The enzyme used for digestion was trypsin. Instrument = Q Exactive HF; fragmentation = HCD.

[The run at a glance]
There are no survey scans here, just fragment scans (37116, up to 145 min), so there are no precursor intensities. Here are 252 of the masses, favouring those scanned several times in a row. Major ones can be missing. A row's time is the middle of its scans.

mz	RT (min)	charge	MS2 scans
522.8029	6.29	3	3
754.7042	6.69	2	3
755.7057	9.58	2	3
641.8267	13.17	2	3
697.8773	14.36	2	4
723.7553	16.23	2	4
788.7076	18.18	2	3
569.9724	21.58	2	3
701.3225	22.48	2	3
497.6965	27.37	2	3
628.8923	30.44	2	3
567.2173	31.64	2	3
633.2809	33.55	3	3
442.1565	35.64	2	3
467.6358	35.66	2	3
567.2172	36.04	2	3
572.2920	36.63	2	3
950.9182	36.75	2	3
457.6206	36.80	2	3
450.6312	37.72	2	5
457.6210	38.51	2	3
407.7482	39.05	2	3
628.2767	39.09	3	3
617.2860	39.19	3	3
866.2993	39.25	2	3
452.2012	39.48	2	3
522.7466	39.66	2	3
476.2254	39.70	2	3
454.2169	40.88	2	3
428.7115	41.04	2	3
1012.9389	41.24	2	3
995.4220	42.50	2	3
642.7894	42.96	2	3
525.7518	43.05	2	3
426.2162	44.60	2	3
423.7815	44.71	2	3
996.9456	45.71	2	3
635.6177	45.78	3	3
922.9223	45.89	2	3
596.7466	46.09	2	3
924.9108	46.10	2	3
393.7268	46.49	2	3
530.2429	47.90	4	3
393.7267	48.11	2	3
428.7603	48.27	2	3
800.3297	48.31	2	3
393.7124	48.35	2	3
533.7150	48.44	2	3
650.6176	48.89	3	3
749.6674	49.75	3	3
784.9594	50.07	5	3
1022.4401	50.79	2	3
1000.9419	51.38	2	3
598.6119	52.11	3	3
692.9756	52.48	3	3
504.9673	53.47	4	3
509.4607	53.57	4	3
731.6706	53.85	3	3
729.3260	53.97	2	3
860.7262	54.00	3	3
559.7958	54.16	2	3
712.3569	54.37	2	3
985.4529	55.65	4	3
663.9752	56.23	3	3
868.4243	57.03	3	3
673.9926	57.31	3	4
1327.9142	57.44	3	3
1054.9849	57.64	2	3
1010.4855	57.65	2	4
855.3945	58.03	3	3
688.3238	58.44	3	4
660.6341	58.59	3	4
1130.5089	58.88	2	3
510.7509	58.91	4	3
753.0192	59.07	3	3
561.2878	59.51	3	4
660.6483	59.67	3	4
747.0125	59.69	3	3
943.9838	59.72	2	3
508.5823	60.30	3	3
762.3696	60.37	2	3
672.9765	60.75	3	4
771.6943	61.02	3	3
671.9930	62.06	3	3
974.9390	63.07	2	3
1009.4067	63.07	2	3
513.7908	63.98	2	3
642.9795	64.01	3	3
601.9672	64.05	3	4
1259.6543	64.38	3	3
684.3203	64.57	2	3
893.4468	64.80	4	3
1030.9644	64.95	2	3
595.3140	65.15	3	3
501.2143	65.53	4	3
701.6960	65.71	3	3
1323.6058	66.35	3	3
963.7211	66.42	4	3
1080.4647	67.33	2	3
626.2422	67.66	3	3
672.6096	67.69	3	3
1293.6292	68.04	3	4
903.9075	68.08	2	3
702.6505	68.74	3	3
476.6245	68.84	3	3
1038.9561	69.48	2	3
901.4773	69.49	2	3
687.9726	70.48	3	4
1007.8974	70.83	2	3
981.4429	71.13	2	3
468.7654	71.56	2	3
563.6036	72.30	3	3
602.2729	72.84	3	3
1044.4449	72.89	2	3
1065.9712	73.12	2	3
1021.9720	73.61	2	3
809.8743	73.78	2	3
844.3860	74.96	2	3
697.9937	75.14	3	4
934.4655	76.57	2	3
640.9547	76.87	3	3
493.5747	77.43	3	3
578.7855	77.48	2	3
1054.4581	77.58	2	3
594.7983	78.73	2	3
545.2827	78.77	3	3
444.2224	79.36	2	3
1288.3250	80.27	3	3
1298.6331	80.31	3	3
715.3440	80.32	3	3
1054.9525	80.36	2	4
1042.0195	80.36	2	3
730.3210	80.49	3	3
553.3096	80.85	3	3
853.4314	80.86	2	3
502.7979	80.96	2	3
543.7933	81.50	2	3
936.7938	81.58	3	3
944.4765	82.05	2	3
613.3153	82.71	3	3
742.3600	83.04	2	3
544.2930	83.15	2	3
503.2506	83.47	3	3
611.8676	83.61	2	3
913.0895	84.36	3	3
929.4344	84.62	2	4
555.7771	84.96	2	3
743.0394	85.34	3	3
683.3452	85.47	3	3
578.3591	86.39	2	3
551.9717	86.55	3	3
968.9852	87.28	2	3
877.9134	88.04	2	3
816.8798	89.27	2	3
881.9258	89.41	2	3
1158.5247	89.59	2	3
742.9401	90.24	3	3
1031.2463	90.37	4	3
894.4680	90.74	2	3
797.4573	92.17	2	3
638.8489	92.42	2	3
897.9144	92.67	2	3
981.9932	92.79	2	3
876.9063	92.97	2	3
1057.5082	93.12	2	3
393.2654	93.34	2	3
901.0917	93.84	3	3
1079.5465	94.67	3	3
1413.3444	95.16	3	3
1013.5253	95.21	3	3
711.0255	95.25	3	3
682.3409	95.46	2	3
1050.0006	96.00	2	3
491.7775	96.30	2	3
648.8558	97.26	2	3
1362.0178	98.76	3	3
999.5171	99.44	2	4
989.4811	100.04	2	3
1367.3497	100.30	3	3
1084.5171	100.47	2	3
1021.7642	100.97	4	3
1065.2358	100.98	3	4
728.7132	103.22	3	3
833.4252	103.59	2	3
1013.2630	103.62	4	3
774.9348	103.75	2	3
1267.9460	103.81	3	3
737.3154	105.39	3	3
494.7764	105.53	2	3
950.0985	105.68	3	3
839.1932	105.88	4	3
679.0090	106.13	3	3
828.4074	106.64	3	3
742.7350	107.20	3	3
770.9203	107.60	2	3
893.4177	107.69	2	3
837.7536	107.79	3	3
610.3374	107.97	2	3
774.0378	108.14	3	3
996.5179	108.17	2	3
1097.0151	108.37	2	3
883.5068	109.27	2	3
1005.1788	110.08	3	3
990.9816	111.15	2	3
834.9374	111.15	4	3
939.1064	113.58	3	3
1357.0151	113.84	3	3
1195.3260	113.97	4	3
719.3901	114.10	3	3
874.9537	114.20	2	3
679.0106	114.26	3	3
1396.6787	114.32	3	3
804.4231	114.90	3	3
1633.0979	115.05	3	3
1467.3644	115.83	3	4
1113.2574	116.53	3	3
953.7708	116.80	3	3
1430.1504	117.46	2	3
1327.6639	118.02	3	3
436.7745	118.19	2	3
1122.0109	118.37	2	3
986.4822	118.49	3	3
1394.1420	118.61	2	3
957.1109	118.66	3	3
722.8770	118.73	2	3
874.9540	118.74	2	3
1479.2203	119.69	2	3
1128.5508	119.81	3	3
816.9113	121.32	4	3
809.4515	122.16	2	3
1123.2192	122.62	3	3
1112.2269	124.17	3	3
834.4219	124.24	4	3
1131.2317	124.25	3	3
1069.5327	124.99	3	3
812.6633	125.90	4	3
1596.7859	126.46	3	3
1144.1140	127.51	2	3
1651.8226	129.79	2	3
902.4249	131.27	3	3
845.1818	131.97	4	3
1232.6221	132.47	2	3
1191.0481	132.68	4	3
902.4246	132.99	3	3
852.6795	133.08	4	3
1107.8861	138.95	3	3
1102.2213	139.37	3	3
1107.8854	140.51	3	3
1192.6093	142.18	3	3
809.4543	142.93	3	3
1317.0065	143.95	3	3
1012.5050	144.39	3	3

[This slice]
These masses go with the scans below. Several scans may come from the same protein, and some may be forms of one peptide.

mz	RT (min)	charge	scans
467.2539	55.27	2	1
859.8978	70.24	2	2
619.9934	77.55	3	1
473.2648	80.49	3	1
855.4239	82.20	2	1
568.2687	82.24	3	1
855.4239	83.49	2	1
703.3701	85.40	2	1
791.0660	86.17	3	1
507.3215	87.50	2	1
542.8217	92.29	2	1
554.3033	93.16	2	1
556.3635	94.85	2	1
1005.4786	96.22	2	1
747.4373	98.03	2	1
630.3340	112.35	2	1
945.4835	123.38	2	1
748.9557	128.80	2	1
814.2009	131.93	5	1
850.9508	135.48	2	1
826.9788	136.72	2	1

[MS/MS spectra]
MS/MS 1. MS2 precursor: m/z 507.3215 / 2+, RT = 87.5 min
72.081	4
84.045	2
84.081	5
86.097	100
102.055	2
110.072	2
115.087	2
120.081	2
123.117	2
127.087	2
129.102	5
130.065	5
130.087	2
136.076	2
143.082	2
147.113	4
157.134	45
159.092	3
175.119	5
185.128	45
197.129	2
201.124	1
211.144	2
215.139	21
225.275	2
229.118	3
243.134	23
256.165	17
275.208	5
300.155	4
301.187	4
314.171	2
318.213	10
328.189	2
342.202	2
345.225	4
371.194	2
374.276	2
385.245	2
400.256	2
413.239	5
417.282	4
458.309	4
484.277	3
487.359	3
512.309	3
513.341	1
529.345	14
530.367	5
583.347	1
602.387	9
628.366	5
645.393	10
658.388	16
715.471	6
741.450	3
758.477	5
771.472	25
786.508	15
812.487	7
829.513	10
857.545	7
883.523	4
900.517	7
Proposed sequence: LAALDLVK[+43.0058]K (prob. 0.90)
Identified fragments:
- 86.097: imm. L/I
- 185.128: b2
- 157.134: a2
- 256.165: b3
- 645.393: y5
- 829.513: y7
- 318.213: y2
- 812.487: y7-17
- 129.102: y1-18
- 758.477: y6
- 628.366: y5-17
- 413.239: internal-ALDL
- 530.367: y4
- 84.081: imm. K-17
- 417.282: y3
- 147.113: y1
- 883.523: y8-17
- 301.187: y2-17
- 300.155: internal-ALD
- 72.081: imm. V
- 229.118: internal-LD
- 741.450: y6-17
- 484.277: b5
- 143.082: internal-AA
- 130.087: y1-17
- 328.189: internal-DLV
- 342.202: internal-LDL
- 115.087: internal-AA-28
- 371.194: internal-AALD
- 400.256: y3-17
- 513.341: y4-17
- 201.124: internal-LD-28

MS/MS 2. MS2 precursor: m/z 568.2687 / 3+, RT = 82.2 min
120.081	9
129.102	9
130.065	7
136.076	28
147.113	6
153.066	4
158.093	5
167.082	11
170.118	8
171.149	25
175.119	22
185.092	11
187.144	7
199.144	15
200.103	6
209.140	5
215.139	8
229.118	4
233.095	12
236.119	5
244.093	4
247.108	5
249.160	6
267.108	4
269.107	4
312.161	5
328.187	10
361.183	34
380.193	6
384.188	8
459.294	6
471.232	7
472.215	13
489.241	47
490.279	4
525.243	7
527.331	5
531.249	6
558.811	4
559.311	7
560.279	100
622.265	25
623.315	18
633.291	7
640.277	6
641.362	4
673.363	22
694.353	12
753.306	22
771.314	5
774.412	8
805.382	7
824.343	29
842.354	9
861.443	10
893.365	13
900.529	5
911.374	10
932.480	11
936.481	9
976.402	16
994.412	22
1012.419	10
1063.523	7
Proposed sequence: EMLEHMASTLAQGER (prob. 0.99)
Identified fragments:
- 560.279: y5
- 489.241: y4
- 361.183: y3
- 824.343: b7-18
- 622.265: b5-18
- 673.363: y6
- 175.119: y1
- 753.306: b6-18
- 472.215: y4-17
- 233.095: a2
- 932.480: y9
- 1012.419: b9-18
- 861.443: y8
- 911.374: b8-18
- 842.354: b7
- 215.139: internal-TL
- 774.412: y7
- 187.144: internal-TL-28
- 1063.523: y10
- 471.232: y4-18
- 380.193: internal-LEH
- 200.103: internal-AQ
- 640.277: b5
- 236.119: y4-18(2+)
- 158.093: y1-17
- 771.314: b6
- 267.108: internal-EH
- 269.107: internal-HM

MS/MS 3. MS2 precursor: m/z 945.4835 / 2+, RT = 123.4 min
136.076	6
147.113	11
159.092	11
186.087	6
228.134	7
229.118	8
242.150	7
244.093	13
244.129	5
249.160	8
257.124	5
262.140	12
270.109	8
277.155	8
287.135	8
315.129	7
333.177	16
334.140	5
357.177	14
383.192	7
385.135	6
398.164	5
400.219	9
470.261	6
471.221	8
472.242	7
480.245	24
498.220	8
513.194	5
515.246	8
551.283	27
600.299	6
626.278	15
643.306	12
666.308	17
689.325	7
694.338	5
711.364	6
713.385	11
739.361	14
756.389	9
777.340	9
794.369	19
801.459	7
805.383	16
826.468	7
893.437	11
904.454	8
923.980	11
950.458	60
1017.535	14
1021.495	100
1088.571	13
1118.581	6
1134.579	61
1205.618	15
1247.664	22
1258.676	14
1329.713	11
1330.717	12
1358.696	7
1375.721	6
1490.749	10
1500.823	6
Proposed sequence: LDK[+43.0058]DQLIAGVQDAFADK (prob. 0.90)
Identified fragments:
- 1021.495: y10
- 1134.579: y11
- 950.458: y9
- 551.283: y5
- 480.245: y4
- 1247.664: y12
- 794.369: y7
- 666.308: y6
- 333.177: y3
- 626.278: b5-17
- 357.177: internal-DQL
- 739.361: b6-17
- 244.093: internal-DQ
- 262.140: y2
- 643.306: b5
- 893.437: y8
- 147.113: y1
- 1490.749: y14
- 777.340: y7-17
- 756.389: b6
- 400.219: b3
- 498.220: b4-17
- 515.246: b4
- 229.118: b2
- 287.135: internal-DK[+43.0058]
- 383.192: b3-17
- 1358.696: y13-17
- 242.150: internal-QL
- 315.129: internal-QDA
- 228.134: internal-VQ
- 470.261: internal-DQLI
- 1375.721: y13
- 244.129: y2-18
- 334.140: internal-DAF

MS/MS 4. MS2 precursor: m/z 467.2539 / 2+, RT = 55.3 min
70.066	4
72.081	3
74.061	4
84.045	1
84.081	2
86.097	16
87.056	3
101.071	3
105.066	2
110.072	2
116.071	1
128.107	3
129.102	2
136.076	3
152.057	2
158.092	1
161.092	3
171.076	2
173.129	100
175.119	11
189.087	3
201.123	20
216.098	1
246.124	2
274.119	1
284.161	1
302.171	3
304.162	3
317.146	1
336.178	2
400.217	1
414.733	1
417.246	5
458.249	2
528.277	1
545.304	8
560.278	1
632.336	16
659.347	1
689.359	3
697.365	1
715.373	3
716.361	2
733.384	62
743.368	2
Proposed sequence: SITSQLER (prob. 0.99)
Identified fragments:
- 173.129: a2
- 733.384: y6
- 201.123: b2
- 632.336: y5
- 86.097: imm. L/I
- 175.119: y1
- 545.304: y4
- 417.246: y3
- 74.061: imm. T
- 101.071: imm. Q
- 189.087: internal-TS
- 302.171: b3
- 304.162: y2
- 161.092: internal-TS-28
- 715.373: y6-18
- 458.249: prec-18(2+)
- 716.361: y6-17
- 171.076: internal-TS-18
- 400.217: y3-17
- 216.098: internal-SQ
- 528.277: y4-17
- 158.092: y1-17
- 317.146: internal-TSQ
- 284.161: b3-18
- 84.045: imm. E-18
- 414.733: y7-18(2+)

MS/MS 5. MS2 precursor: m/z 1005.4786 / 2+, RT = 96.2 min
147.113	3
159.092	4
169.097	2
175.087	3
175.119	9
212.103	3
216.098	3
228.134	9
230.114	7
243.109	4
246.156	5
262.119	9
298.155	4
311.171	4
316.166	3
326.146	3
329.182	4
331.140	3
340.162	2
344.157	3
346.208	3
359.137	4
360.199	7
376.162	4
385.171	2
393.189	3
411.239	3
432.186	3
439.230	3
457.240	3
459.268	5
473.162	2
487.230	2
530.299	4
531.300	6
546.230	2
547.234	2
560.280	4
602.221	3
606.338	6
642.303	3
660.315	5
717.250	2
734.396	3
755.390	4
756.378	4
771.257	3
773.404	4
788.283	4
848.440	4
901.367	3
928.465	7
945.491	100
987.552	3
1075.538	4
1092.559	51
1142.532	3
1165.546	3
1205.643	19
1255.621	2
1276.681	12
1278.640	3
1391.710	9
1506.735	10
Proposed sequence: FNNQDDALFPNQFVNAR (prob. 0.99)
Identified fragments:
- 945.491: y8
- 1092.559: y9
- 1205.643: y10
- 1276.681: y11
- 1506.735: y13
- 1391.710: y12
- 175.119: y1
- 262.119: b2
- 360.199: y3
- 928.465: y8-17
- 606.338: y5
- 246.156: y2
- 459.268: y4
- 243.109: internal-NQ
- 1075.538: y9-17
- 376.162: b3
- 788.283: b7-17
- 359.137: b3-17
- 848.440: y7
- 734.396: y6
- 901.367: b8-17
- 212.103: internal-PN
- 602.221: b5-17
- 717.250: b6-17
- 487.230: internal-FPNQ
- 340.162: internal-PNQ
- 473.162: internal-NQDD

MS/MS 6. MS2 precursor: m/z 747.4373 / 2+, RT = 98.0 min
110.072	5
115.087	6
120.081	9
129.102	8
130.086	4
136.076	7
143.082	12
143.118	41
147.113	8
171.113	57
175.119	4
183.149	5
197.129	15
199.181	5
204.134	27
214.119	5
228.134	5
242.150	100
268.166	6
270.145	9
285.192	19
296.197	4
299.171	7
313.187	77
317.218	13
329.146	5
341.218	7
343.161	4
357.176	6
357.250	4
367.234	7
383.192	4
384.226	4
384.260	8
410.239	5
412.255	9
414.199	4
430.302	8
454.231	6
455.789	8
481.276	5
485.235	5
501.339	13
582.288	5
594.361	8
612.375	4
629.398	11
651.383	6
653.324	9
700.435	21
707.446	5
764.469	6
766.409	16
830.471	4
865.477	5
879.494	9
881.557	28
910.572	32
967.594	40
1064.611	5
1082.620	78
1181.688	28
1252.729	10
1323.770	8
Proposed sequence: AVAAVN[+0.9840]GPIAQAILGK (prob. 0.99)
Identified fragments:
- 242.150: b3
- 1082.620: y11
- 313.187: b4
- 171.113: b2
- 143.118: a2
- 967.594: y10
- 910.572: y9
- 1181.688: y12
- 204.134: y2
- 700.435: y7
- 285.192: a4
- 317.218: y3
- 501.339: y5
- 143.082: internal-AA
- 629.398: y6
- 1252.729: y13
- 412.255: b5
- 1323.770: y14
- 147.113: y1
- 594.361: internal-PIAQAI
- 430.302: y4
- 384.260: a5
- 455.789: y9(2+)
- 129.102: y1-18
- 341.218: internal-VAAV
- 268.166: internal-GPI
- 357.176: internal-AAVN[+0.9840]
- 115.087: internal-AA-28
- 481.276: internal-PIAQA
- 865.477: b10
- 410.239: internal-PIAQ
- 384.226: internal-IAQA
- 383.192: internal-N[+0.9840]GPI
- 343.161: internal-AVN[+0.9840]G
- 612.375: y6-17
- 130.086: y1-17

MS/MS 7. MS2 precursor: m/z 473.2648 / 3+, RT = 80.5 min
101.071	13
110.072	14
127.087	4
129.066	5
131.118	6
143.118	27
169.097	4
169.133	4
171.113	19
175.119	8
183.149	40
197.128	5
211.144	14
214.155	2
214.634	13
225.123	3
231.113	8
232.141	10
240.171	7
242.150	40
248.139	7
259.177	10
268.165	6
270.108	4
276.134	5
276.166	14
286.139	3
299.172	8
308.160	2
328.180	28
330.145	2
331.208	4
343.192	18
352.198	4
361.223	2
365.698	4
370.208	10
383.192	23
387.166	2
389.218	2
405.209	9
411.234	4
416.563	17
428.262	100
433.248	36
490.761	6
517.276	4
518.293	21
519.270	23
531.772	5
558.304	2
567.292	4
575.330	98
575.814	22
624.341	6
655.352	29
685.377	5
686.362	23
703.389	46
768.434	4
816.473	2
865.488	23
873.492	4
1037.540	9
Proposed sequence: VAPLGDPIHIETR (prob. 0.99)
Identified fragments:
- 433.248: y7(2+)
- 655.352: y5
- 328.180: y5(2+)
- 143.118: a2
- 865.488: y7
- 383.192: internal-PLGD
- 519.270: y9(2+)
- 575.814: y10(2+)
- 518.293: y4
- 171.113: b2
- 416.563: y11(3+)
- 110.072: imm. H
- 276.166: y2
- 405.209: y3
- 1037.540: y9
- 175.119: y1
- 240.171: a3
- 624.341: y11(2+)
- 268.165: b3
- 490.761: y8(2+)
- 270.108: internal-GDP
- 768.434: y6
- 286.139: internal-LGD

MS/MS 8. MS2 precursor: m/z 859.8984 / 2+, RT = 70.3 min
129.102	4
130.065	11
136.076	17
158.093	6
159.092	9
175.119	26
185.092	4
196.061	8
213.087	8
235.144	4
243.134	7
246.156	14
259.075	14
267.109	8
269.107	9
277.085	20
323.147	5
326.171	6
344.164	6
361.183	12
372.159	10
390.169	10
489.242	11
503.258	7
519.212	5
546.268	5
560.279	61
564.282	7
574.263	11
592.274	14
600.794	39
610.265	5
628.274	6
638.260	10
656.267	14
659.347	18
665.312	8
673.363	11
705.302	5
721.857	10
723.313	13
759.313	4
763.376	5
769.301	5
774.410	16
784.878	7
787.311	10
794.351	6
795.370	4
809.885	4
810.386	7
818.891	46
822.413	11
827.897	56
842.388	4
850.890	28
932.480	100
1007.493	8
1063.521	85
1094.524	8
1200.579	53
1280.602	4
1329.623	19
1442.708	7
Against scan 2, the neutral mass is about 16.00 Da heavier. Recurring here: that scan's y1, y3, y4, y5, y6, y7, y9 and y10. Moved by the same mass: that scan's b5 to 656.267, b6 to 787.311.
Proposed sequence: EM[+15.9949]LEHMASTLAQGER (prob. 0.99)
Identified fragments:
- 932.480: y9
- 1063.521: y10
- 560.279: y5
- 827.897: prec-64(2+)
- 1200.579: y11
- 600.794: y11(2+)
- 850.890: prec-18(2+)
- 175.119: y1
- 277.085: b2
- 1329.623: y12
- 774.410: y7
- 259.075: b2-18
- 592.274: b5-64
- 656.267: b5
- 723.313: b6-64
- 361.183: y3
- 673.363: y6
- 489.242: y4
- 721.857: y13(2+)
- 390.169: b3
- 787.311: b6
- 372.159: b3-18
- 638.260: b5-18
- 269.107: internal-HM
- 665.312: y12(2+)
- 213.087: b2-64
- 267.109: internal-EH
- 243.134: internal-LE
- 1442.708: y13
- 158.093: y1-17
- 794.351: b7-64
- 628.274: a5
- 326.171: b3-64
- 763.376: y14-64(2+)
- 769.301: b6-18
- 519.212: b4
- 795.370: y14(2+)
- 759.313: a6

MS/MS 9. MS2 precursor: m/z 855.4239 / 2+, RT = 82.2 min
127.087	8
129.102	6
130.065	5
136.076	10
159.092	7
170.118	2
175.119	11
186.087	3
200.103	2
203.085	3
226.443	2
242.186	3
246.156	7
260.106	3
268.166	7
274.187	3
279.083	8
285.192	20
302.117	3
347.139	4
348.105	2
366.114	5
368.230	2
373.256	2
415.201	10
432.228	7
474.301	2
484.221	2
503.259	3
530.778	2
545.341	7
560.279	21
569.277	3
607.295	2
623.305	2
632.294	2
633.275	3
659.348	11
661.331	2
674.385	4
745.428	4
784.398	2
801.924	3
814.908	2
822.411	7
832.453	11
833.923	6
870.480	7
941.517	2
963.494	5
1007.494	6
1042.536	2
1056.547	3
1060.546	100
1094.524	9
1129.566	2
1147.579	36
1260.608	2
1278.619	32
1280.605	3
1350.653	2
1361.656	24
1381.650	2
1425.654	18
Proposed sequence: LK[+43.0058]M[+15.9949]MSPMSAEATVVR (prob. 0.90)
Identified fragments:
- 1060.546: y10
- 1147.579: y11
- 1278.619: y12
- 1361.656: y13-64
- 285.192: b2
- 1425.654: y13
- 175.119: y1
- 832.453: y8
- 415.201: b3-17
- 279.083: internal-M[+15.9949]M
- 432.228: b3
- 545.341: y5
- 268.166: b2-17
- 963.494: y9
- 366.114: internal-M[+15.9949]MS
- 745.428: y7
- 674.385: y6
- 274.187: y2
- 633.275: b5-17
- 1042.536: y10-18
- 474.301: y4
- 373.256: y3
- 368.230: b3-64
- 348.105: internal-M[+15.9949]MS-18
- 1260.608: y12-18
- 632.294: b5-18
- 1129.566: y11-18
- 530.778: y10(2+)

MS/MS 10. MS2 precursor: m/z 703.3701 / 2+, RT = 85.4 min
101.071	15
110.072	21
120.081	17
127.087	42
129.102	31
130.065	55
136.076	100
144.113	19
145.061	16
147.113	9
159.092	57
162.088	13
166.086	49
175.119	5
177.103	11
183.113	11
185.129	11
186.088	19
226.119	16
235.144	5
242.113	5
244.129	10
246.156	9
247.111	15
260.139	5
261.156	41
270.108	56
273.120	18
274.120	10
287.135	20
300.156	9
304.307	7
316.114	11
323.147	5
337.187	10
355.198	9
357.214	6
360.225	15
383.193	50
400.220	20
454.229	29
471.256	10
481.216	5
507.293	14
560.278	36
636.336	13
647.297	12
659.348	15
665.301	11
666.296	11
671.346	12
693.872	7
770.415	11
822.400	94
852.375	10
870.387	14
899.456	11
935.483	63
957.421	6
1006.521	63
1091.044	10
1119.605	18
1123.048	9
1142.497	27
Proposed sequence: K[+43.0058]DIALGEEFVNK (prob. 0.85)
Identified fragments:
- 822.400: y7
- 935.483: y8
- 1006.521: y9
- 270.108: b2-17
- 383.193: y6(2+)
- 261.156: y2
- 129.102: y1-18
- 454.229: b4-17
- 287.135: b2
- 400.220: b3
- 144.113: a1
- 1119.605: y10
- 120.081: imm. F
- 360.225: y3
- 507.293: y4
- 636.336: y5
- 316.114: internal-GEE
- 185.129: internal-IA
- 899.456: b8
- 471.256: b4
- 244.129: y2-17
- 300.156: internal-DIA
- 147.113: y1

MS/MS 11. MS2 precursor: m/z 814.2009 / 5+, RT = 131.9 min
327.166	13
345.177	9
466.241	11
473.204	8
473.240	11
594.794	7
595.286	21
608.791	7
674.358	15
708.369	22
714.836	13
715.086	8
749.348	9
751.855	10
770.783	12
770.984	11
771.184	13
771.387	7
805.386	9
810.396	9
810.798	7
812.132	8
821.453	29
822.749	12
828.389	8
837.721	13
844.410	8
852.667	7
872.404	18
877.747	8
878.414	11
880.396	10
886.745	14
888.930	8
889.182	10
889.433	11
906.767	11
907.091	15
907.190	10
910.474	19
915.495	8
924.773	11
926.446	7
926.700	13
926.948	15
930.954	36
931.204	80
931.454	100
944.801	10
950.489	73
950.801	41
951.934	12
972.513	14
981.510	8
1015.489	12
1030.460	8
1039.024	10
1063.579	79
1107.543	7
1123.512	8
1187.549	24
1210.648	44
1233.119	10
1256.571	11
Proposed sequence: TDKPAFSFQGHPEASPGPHDAAPLFDHFIELIEQYR via the M+2 peak (prob. 0.90)
Identified fragments:
- 1063.579: y8
- 950.489: y7
- 1210.648: y9
- 821.453: y6
- 708.369: y5
- 595.286: y4
- 910.474: y14(2+)
- 926.948: b18(2+) isotope
- 674.358: y10(2+)
- 972.513: y16-18(2+)
- 327.166: b3-18
- 906.767: b26(3+)
- 466.241: y3
- 473.240: internal-PLFD
- 1039.024: y17(2+)
- 1233.119: y21(2+)
- 810.396: prec-17(5+)
- 749.348: b22(3+)
- 345.177: b3
- 981.510: y16(2+)
- 1123.512: b22(2+)
- 608.791: b11(2+)
- 926.446: b18(2+)

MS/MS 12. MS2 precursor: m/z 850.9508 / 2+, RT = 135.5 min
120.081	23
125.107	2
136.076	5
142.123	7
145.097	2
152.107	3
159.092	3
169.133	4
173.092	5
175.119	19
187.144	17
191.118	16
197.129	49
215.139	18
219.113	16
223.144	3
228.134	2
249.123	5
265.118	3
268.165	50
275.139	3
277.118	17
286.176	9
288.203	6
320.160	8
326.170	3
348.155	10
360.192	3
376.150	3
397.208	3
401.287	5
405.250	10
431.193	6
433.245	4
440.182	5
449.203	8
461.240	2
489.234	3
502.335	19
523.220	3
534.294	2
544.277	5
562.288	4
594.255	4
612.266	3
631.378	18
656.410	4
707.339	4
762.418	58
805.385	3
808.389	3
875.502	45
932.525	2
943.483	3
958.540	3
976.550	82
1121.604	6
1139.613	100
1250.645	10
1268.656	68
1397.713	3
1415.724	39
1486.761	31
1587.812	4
Proposed sequence: LTAFEYTIMETLIR (prob. 0.99)
Identified fragments:
- 1139.613: y9
- 976.550: y8
- 1268.656: y10
- 762.418: y6
- 268.165: b3-18
- 197.129: b2-18
- 875.502: y7
- 1415.724: y11
- 1486.761: y12
- 120.081: imm. F
- 502.335: y4
- 175.119: y1
- 631.378: y5
- 215.139: b2
- 187.144: a2
- 277.118: internal-FE
- 191.118: internal-AF-28
- 219.113: internal-AF
- 405.250: a4
- 348.155: internal-AFE
- 1250.645: y10-18
- 286.176: b3
- 449.203: internal-TAFE
- 320.160: internal-TAF
- 288.203: y2
- 1121.604: y9-18
- 249.123: internal-FE-28
- 440.182: internal-FEY
- 173.092: internal-TA
- 401.287: y3
- 136.076: imm. Y
- 544.277: b5-18
- 433.245: b4
- 1587.812: y13
- 562.288: b5
- 707.339: b6-18
- 808.389: b7-18
- 265.118: internal-YT
- 958.540: y8-18
- 1397.713: y11-18
- 534.294: a5
- 145.097: internal-TA-28

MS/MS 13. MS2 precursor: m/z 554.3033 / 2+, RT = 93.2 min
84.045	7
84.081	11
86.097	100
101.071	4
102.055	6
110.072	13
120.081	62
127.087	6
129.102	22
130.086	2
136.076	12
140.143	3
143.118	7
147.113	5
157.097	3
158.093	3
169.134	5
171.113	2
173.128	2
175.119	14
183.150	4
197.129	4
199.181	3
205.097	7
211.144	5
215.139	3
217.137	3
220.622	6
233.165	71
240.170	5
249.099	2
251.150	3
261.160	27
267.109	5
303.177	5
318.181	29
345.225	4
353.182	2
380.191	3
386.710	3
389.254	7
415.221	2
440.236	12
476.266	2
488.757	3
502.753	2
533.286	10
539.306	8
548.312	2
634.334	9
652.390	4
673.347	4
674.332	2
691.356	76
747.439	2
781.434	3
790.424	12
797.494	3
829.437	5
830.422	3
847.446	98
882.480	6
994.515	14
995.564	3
Proposed sequence: LFGVGTGMGLR (prob. 0.99)
Identified fragments:
- 86.097: imm. L/I
- 847.446: y9
- 691.356: y7
- 233.165: a2
- 120.081: imm. F
- 318.181: b3
- 261.160: b2
- 129.102: internal-GV-28
- 175.119: y1
- 994.515: y10
- 790.424: y8
- 533.286: y5
- 634.334: y6
- 205.097: internal-FG
- 143.118: internal-GL-28
- 829.437: y9-18
- 673.347: y7-18
- 345.225: y3
- 157.097: internal-GV
- 488.757: y10-18(2+)
- 830.422: y9-17
- 386.710: y8-18(2+)
- 158.093: y1-17
- 476.266: y4
- 674.332: y7-17
- 171.113: internal-GL
- 415.221: y9-18(2+)

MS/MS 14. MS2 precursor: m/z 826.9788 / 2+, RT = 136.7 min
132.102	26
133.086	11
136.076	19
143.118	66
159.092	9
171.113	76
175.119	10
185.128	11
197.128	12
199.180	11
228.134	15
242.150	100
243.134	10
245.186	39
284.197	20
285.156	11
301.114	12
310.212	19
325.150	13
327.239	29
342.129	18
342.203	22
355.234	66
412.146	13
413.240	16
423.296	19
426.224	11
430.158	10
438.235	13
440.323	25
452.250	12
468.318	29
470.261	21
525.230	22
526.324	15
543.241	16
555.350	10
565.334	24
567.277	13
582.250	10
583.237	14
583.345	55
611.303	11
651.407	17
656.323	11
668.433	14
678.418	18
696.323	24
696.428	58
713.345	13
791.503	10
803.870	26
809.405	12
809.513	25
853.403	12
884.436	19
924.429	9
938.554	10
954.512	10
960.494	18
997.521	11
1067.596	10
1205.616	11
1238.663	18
Proposed sequence: GLALLDLIEEGNLGLI (prob. 0.99)
Identified fragments:
- 242.150: b3
- 171.113: b2
- 355.234: b4
- 143.118: a2
- 696.428: b7
- 583.345: b6
- 245.186: y2
- 327.239: a4
- 468.318: b5
- 132.102: y1
- 440.323: a5
- 809.513: b8
- 565.334: b6-18
- 342.203: internal-LLD
- 284.197: y3-18
- 678.418: b7-18
- 1238.663: b12
- 413.240: internal-ALLD
- 228.134: internal-NL
- 668.433: a7
- 301.114: internal-EGN
- 285.156: internal-GNL
- 185.128: internal-LA
- 555.350: a6
- 243.134: internal-IE
- 938.554: b9
- 1067.596: b10
- 791.503: b8-18
- 430.158: internal-EEGN

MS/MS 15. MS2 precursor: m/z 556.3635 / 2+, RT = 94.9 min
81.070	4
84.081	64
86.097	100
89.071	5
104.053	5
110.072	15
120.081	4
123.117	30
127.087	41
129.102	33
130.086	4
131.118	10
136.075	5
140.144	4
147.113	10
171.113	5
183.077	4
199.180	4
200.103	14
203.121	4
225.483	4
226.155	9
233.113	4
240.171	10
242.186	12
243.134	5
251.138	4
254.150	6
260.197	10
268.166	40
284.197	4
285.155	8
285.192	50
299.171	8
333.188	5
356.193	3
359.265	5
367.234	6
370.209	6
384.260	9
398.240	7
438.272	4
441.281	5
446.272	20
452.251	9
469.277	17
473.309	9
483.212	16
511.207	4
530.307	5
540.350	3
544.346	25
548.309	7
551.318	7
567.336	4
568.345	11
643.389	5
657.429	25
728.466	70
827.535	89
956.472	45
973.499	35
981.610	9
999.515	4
Proposed sequence: LK[+43.0058]VAIANVLK (prob. 0.90)
Identified fragments:
- 86.097: imm. L/I
- 827.535: y8
- 728.466: y7
- 84.081: imm. K-17
- 285.192: b2
- 268.166: b2-17
- 129.102: y1-18
- 657.429: y6
- 544.346: y5
- 242.186: y2-18
- 260.197: y2
- 147.113: y1
- 384.260: b3
- 473.309: y4
- 981.610: y9-17
- 299.171: internal-IAN
- 285.155: internal-ANV
- 398.240: internal-IANV
- 367.234: b3-17
- 370.209: internal-AIAN
- 359.265: y3
- 171.113: internal-VA
- 284.197: internal-VAI
- 438.272: b4-17
- 130.086: y1-17

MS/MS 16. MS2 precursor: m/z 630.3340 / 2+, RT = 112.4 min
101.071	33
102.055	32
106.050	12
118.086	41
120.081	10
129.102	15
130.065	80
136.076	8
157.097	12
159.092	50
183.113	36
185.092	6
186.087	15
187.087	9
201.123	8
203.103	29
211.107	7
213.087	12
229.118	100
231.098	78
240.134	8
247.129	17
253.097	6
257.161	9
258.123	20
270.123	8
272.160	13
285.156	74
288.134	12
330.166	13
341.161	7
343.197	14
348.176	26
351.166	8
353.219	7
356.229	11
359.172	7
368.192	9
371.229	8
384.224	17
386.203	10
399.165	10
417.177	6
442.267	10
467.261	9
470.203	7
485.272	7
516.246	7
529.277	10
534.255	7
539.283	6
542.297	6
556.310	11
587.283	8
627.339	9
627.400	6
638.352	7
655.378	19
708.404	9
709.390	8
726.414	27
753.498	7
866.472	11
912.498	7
Proposed sequence: VGQVTGLAWTEV (prob. 0.99)
Identified fragments:
- 229.118: y2-18
- 231.098: internal-TE
- 285.156: b3
- 159.092: imm. W
- 118.086: y1
- 183.113: internal-VT-18
- 101.071: imm. Q
- 102.055: imm. E
- 203.103: internal-TE-28
- 726.414: b8
- 348.176: y3
- 258.123: internal-AW
- 655.378: b7
- 384.224: b4
- 247.129: y2
- 186.087: internal-GQ
- 129.102: a2
- 343.197: internal-TGLA
- 330.166: y3-18
- 272.160: internal-TGL
- 213.087: internal-TE-18
- 157.097: b2
- 288.134: internal-WT
- 356.229: a4
- 399.165: internal-WTE-18
- 386.203: internal-GQVT
- 708.404: b8-18
- 467.261: b5-18
- 257.161: a3
- 270.123: internal-WT-18
- 709.390: b8-17
- 201.123: internal-VT
- 587.283: y5-18
- 371.229: internal-VTGL
- 638.352: b7-17
- 359.172: internal-AWT
- 534.255: y4
- 341.161: internal-AWT-18
- 912.498: b9
- 516.246: y4-18
- 485.272: b5
- 417.177: internal-WTE
- 542.297: b6

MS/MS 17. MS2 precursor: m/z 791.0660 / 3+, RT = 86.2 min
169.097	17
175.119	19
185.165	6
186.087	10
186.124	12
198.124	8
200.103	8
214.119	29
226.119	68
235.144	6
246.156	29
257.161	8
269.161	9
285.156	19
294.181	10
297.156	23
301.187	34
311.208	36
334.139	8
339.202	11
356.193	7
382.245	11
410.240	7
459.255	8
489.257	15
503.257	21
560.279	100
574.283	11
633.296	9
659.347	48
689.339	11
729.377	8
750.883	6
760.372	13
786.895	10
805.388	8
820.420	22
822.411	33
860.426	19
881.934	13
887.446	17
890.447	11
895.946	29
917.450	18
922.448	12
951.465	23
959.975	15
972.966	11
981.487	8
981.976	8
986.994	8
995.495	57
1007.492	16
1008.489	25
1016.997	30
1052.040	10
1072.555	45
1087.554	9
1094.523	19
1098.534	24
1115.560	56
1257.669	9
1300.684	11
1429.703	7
Proposed sequence: GPAIAQAFDAEGKPSK[+43.0058]AAEGWAR (prob. 0.70); alternatively GPAIAQAFDAEGK[+43.0058]PSKAAEGWAR (prob. 0.05)
Identified fragments for the leading candidate:
- 226.119: b3
- 1115.560: y10
- 311.208: a4
- 1016.997: y19(2+)
- 246.156: y2
- 1008.489: y19-17(2+)
- 1098.534: y10-17
- 175.119: y1
- 917.450: y17(2+)
- 489.257: y4
- 760.372: y7
- 881.934: y16(2+)
- 972.966: y18-17(2+)
- 382.245: a5
- 339.202: b4
- 689.339: y6
- 1300.684: y12
- 198.124: a3
- 334.139: internal-AFD
- 981.487: y18(2+)
- 410.240: b5
- 356.193: internal-PSK[+43.0058]
- 750.883: y14(2+)

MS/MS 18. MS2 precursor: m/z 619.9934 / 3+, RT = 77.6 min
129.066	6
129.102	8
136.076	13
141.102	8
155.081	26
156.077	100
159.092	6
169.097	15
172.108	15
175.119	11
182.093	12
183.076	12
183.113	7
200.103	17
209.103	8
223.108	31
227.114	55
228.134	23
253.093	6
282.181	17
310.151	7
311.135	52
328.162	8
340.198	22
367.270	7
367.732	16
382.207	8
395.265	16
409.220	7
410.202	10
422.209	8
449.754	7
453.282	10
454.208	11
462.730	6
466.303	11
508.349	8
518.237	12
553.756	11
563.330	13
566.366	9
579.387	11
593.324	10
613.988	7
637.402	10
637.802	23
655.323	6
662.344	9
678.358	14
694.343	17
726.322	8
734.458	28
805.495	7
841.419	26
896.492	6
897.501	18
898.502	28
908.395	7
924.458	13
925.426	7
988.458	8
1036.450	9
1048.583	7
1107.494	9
Proposed sequence: QAQVVM[+15.9949]HDQAPALIIAH (prob. 0.99)
Identified fragments:
- 156.077: y1
- 227.114: y2
- 311.135: b3-17
- 734.458: y7
- 637.802: b12-18(2+)
- 228.134: internal-QV
- 340.198: y3
- 282.181: internal-PAL
- 200.103: b2
- 694.343: b13-18(2+)
- 395.265: internal-PALI
- 367.732: y7(2+)
- 169.097: internal-AP
- 172.108: a2
- 518.237: b9-18(2+)
- 183.076: b2-17
- 182.093: b2-18
- 553.756: b10-18(2+)
- 454.208: b8-18(2+)
- 579.387: internal-PALIIA
- 593.324: y11(2+)
- 410.202: b4-17
- 453.282: y4
- 637.402: y6
- 1107.494: b10-17
- 566.366: y5
- 1036.450: b9-17
- 209.103: y2-18
- 328.162: b3
- 508.349: internal-PALII
- 141.102: internal-AP-28
- 925.426: b8
- 805.495: y8
- 908.395: b8-17
- 613.988: prec-18(3+)
- 310.151: b3-18
- 1048.583: y10
- 409.220: b4-18
- 253.093: internal-HD
- 655.323: b6-18

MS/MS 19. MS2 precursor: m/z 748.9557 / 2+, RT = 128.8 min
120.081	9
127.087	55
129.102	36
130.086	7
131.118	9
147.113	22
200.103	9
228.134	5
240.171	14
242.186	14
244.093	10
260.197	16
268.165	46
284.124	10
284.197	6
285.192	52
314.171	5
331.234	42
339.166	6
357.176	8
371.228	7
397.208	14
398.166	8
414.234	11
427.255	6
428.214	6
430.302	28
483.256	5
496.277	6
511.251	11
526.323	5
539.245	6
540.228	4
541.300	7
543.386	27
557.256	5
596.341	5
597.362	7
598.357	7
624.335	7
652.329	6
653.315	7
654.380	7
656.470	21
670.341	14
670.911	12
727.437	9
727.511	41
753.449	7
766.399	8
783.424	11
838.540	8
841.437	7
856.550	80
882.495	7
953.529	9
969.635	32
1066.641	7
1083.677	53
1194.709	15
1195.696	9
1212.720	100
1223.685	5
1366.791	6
Proposed sequence: LK[+43.0058]ENLEALLVALK (prob. 0.85)
Identified fragments:
- 1212.720: y11
- 856.550: y8
- 1083.677: y10
- 285.192: b2
- 268.165: b2-17
- 331.234: y3
- 727.511: y7
- 129.102: y1-18
- 969.635: y9
- 430.302: y4
- 543.386: y5
- 147.113: y1
- 656.470: y6
- 260.197: y2
- 1194.709: y11-18
- 242.186: y2-18
- 397.208: b3-17
- 414.234: b3
- 511.251: b4-17
- 244.093: internal-EN
- 1195.696: y11-17
- 357.176: internal-ENL
- 838.540: y8-18
- 624.335: b5-17
- 1066.641: y10-17
- 130.086: y1-17
- 841.437: b7
- 339.166: internal-ENL-18
- 427.255: internal-LEAL
- 284.197: internal-LVA
- 428.214: internal-NLEA
- 1366.791: y12-17
- 314.171: internal-LEA
- 228.134: internal-NL

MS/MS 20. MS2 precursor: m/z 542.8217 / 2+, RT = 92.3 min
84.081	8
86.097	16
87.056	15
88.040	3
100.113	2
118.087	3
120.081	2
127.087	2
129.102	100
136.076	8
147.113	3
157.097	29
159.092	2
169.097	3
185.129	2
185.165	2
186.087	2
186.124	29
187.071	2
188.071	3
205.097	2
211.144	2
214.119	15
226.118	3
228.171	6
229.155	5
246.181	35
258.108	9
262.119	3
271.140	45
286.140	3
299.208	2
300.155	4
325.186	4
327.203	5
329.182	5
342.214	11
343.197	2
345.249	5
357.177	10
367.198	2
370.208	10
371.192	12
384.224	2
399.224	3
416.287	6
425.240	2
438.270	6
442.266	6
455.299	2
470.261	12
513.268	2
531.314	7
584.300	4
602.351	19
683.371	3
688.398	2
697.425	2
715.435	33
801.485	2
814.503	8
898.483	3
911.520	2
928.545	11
Proposed sequence: GVNVLADAVKV (prob. 0.99)
Identified fragments:
- 129.102: a2
- 271.140: b3
- 246.181: y2
- 715.435: y7
- 186.124: internal-VN-28
- 157.097: b2
- 602.351: y6
- 86.097: imm. L/I
- 87.056: imm. N
- 214.119: internal-VN
- 371.192: internal-LADA
- 342.214: a4
- 928.545: y9
- 357.177: internal-ADAV
- 370.208: b4
- 258.108: internal-ADA
- 84.081: imm. K-17
- 814.503: y8
- 531.314: y5
- 416.287: y4
- 228.171: y2-18
- 345.249: y3
- 229.155: y2-17
- 327.203: internal-NVL
- 300.155: internal-LAD
- 286.140: internal-DAV
- 399.224: internal-VLAD
- 88.040: imm. D
- 118.087: y1
- 697.425: y7-18
- 911.520: y9-17
- 187.071: internal-AD
- 299.208: internal-AVK
- 185.129: internal-LA

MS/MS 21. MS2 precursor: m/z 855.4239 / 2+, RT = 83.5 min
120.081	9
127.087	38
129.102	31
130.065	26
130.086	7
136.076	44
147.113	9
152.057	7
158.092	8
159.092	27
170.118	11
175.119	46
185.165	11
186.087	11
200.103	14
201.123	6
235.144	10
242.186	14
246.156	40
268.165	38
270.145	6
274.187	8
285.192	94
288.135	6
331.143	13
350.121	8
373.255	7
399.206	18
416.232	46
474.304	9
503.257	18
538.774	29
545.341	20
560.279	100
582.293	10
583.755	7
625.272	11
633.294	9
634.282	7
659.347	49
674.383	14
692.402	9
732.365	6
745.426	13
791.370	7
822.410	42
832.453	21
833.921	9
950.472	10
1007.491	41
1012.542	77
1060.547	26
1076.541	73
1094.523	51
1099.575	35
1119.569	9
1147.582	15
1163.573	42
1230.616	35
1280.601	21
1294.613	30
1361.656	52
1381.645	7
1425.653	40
The same precursor as scan 9. A modification may sit on another residue here, which would move the fragments between the two sites. Recurring here: that scan's y2, y3, y4, y5, y6, y7, y8 and y13.
Proposed sequence: LK[+43.0058]MMSPM[+15.9949]SAEATVVR (prob. 0.85)
Identified fragments:
- 285.192: b2
- 1012.542: y10-64
- 1076.541: y10
- 1361.656: y13-64
- 416.232: b3
- 175.119: y1
- 1163.573: y11
- 1425.653: y13
- 268.165: b2-17
- 1099.575: y11-64
- 1230.616: y12-64
- 1294.613: y12
- 538.774: y10(2+)
- 832.453: y8
- 545.341: y5
- 399.206: b3-17
- 674.383: y6
- 745.426: y7
- 582.293: y11(2+)
- 474.304: y4
- 274.187: y2
- 158.092: y1-17
- 350.121: internal-MMS
- 373.255: y3

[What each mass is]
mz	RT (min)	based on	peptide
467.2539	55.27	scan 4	SITSQLER
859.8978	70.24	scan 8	EM[+15.9949]LEHMASTLAQGER
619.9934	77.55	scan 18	QAQVVM[+15.9949]HDQAPALIIAH
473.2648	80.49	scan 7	VAPLGDPIHIETR
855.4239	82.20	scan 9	LK[+43.0058]M[+15.9949]MSPMSAEATVVR
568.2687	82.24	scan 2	EMLEHMASTLAQGER
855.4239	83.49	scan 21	LK[+43.0058]MMSPM[+15.9949]SAEATVVR
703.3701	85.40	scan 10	K[+43.0058]DIALGEEFVNK
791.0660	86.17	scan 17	GPAIAQAFDAEGKPSK[+43.0058]AAEGWAR (uncertain)
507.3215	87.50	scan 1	LAALDLVK[+43.0058]K
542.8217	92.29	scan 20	GVNVLADAVKV
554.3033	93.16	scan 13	LFGVGTGMGLR
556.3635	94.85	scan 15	LK[+43.0058]VAIANVLK
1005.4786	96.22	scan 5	FNNQDDALFPNQFVNAR
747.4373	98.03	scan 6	AVAAVN[+0.9840]GPIAQAILGK
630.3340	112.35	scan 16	VGQVTGLAWTEV
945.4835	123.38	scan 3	LDK[+43.0058]DQLIAGVQDAFADK
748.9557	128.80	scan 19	LK[+43.0058]ENLEALLVALK
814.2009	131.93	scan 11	TDKPAFSFQGHPEASPGPHDAAPLFDHFIELIEQYR via the M+2 peak
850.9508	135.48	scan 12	LTAFEYTIMETLIR
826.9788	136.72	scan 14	GLALLDLIEEGNLGLI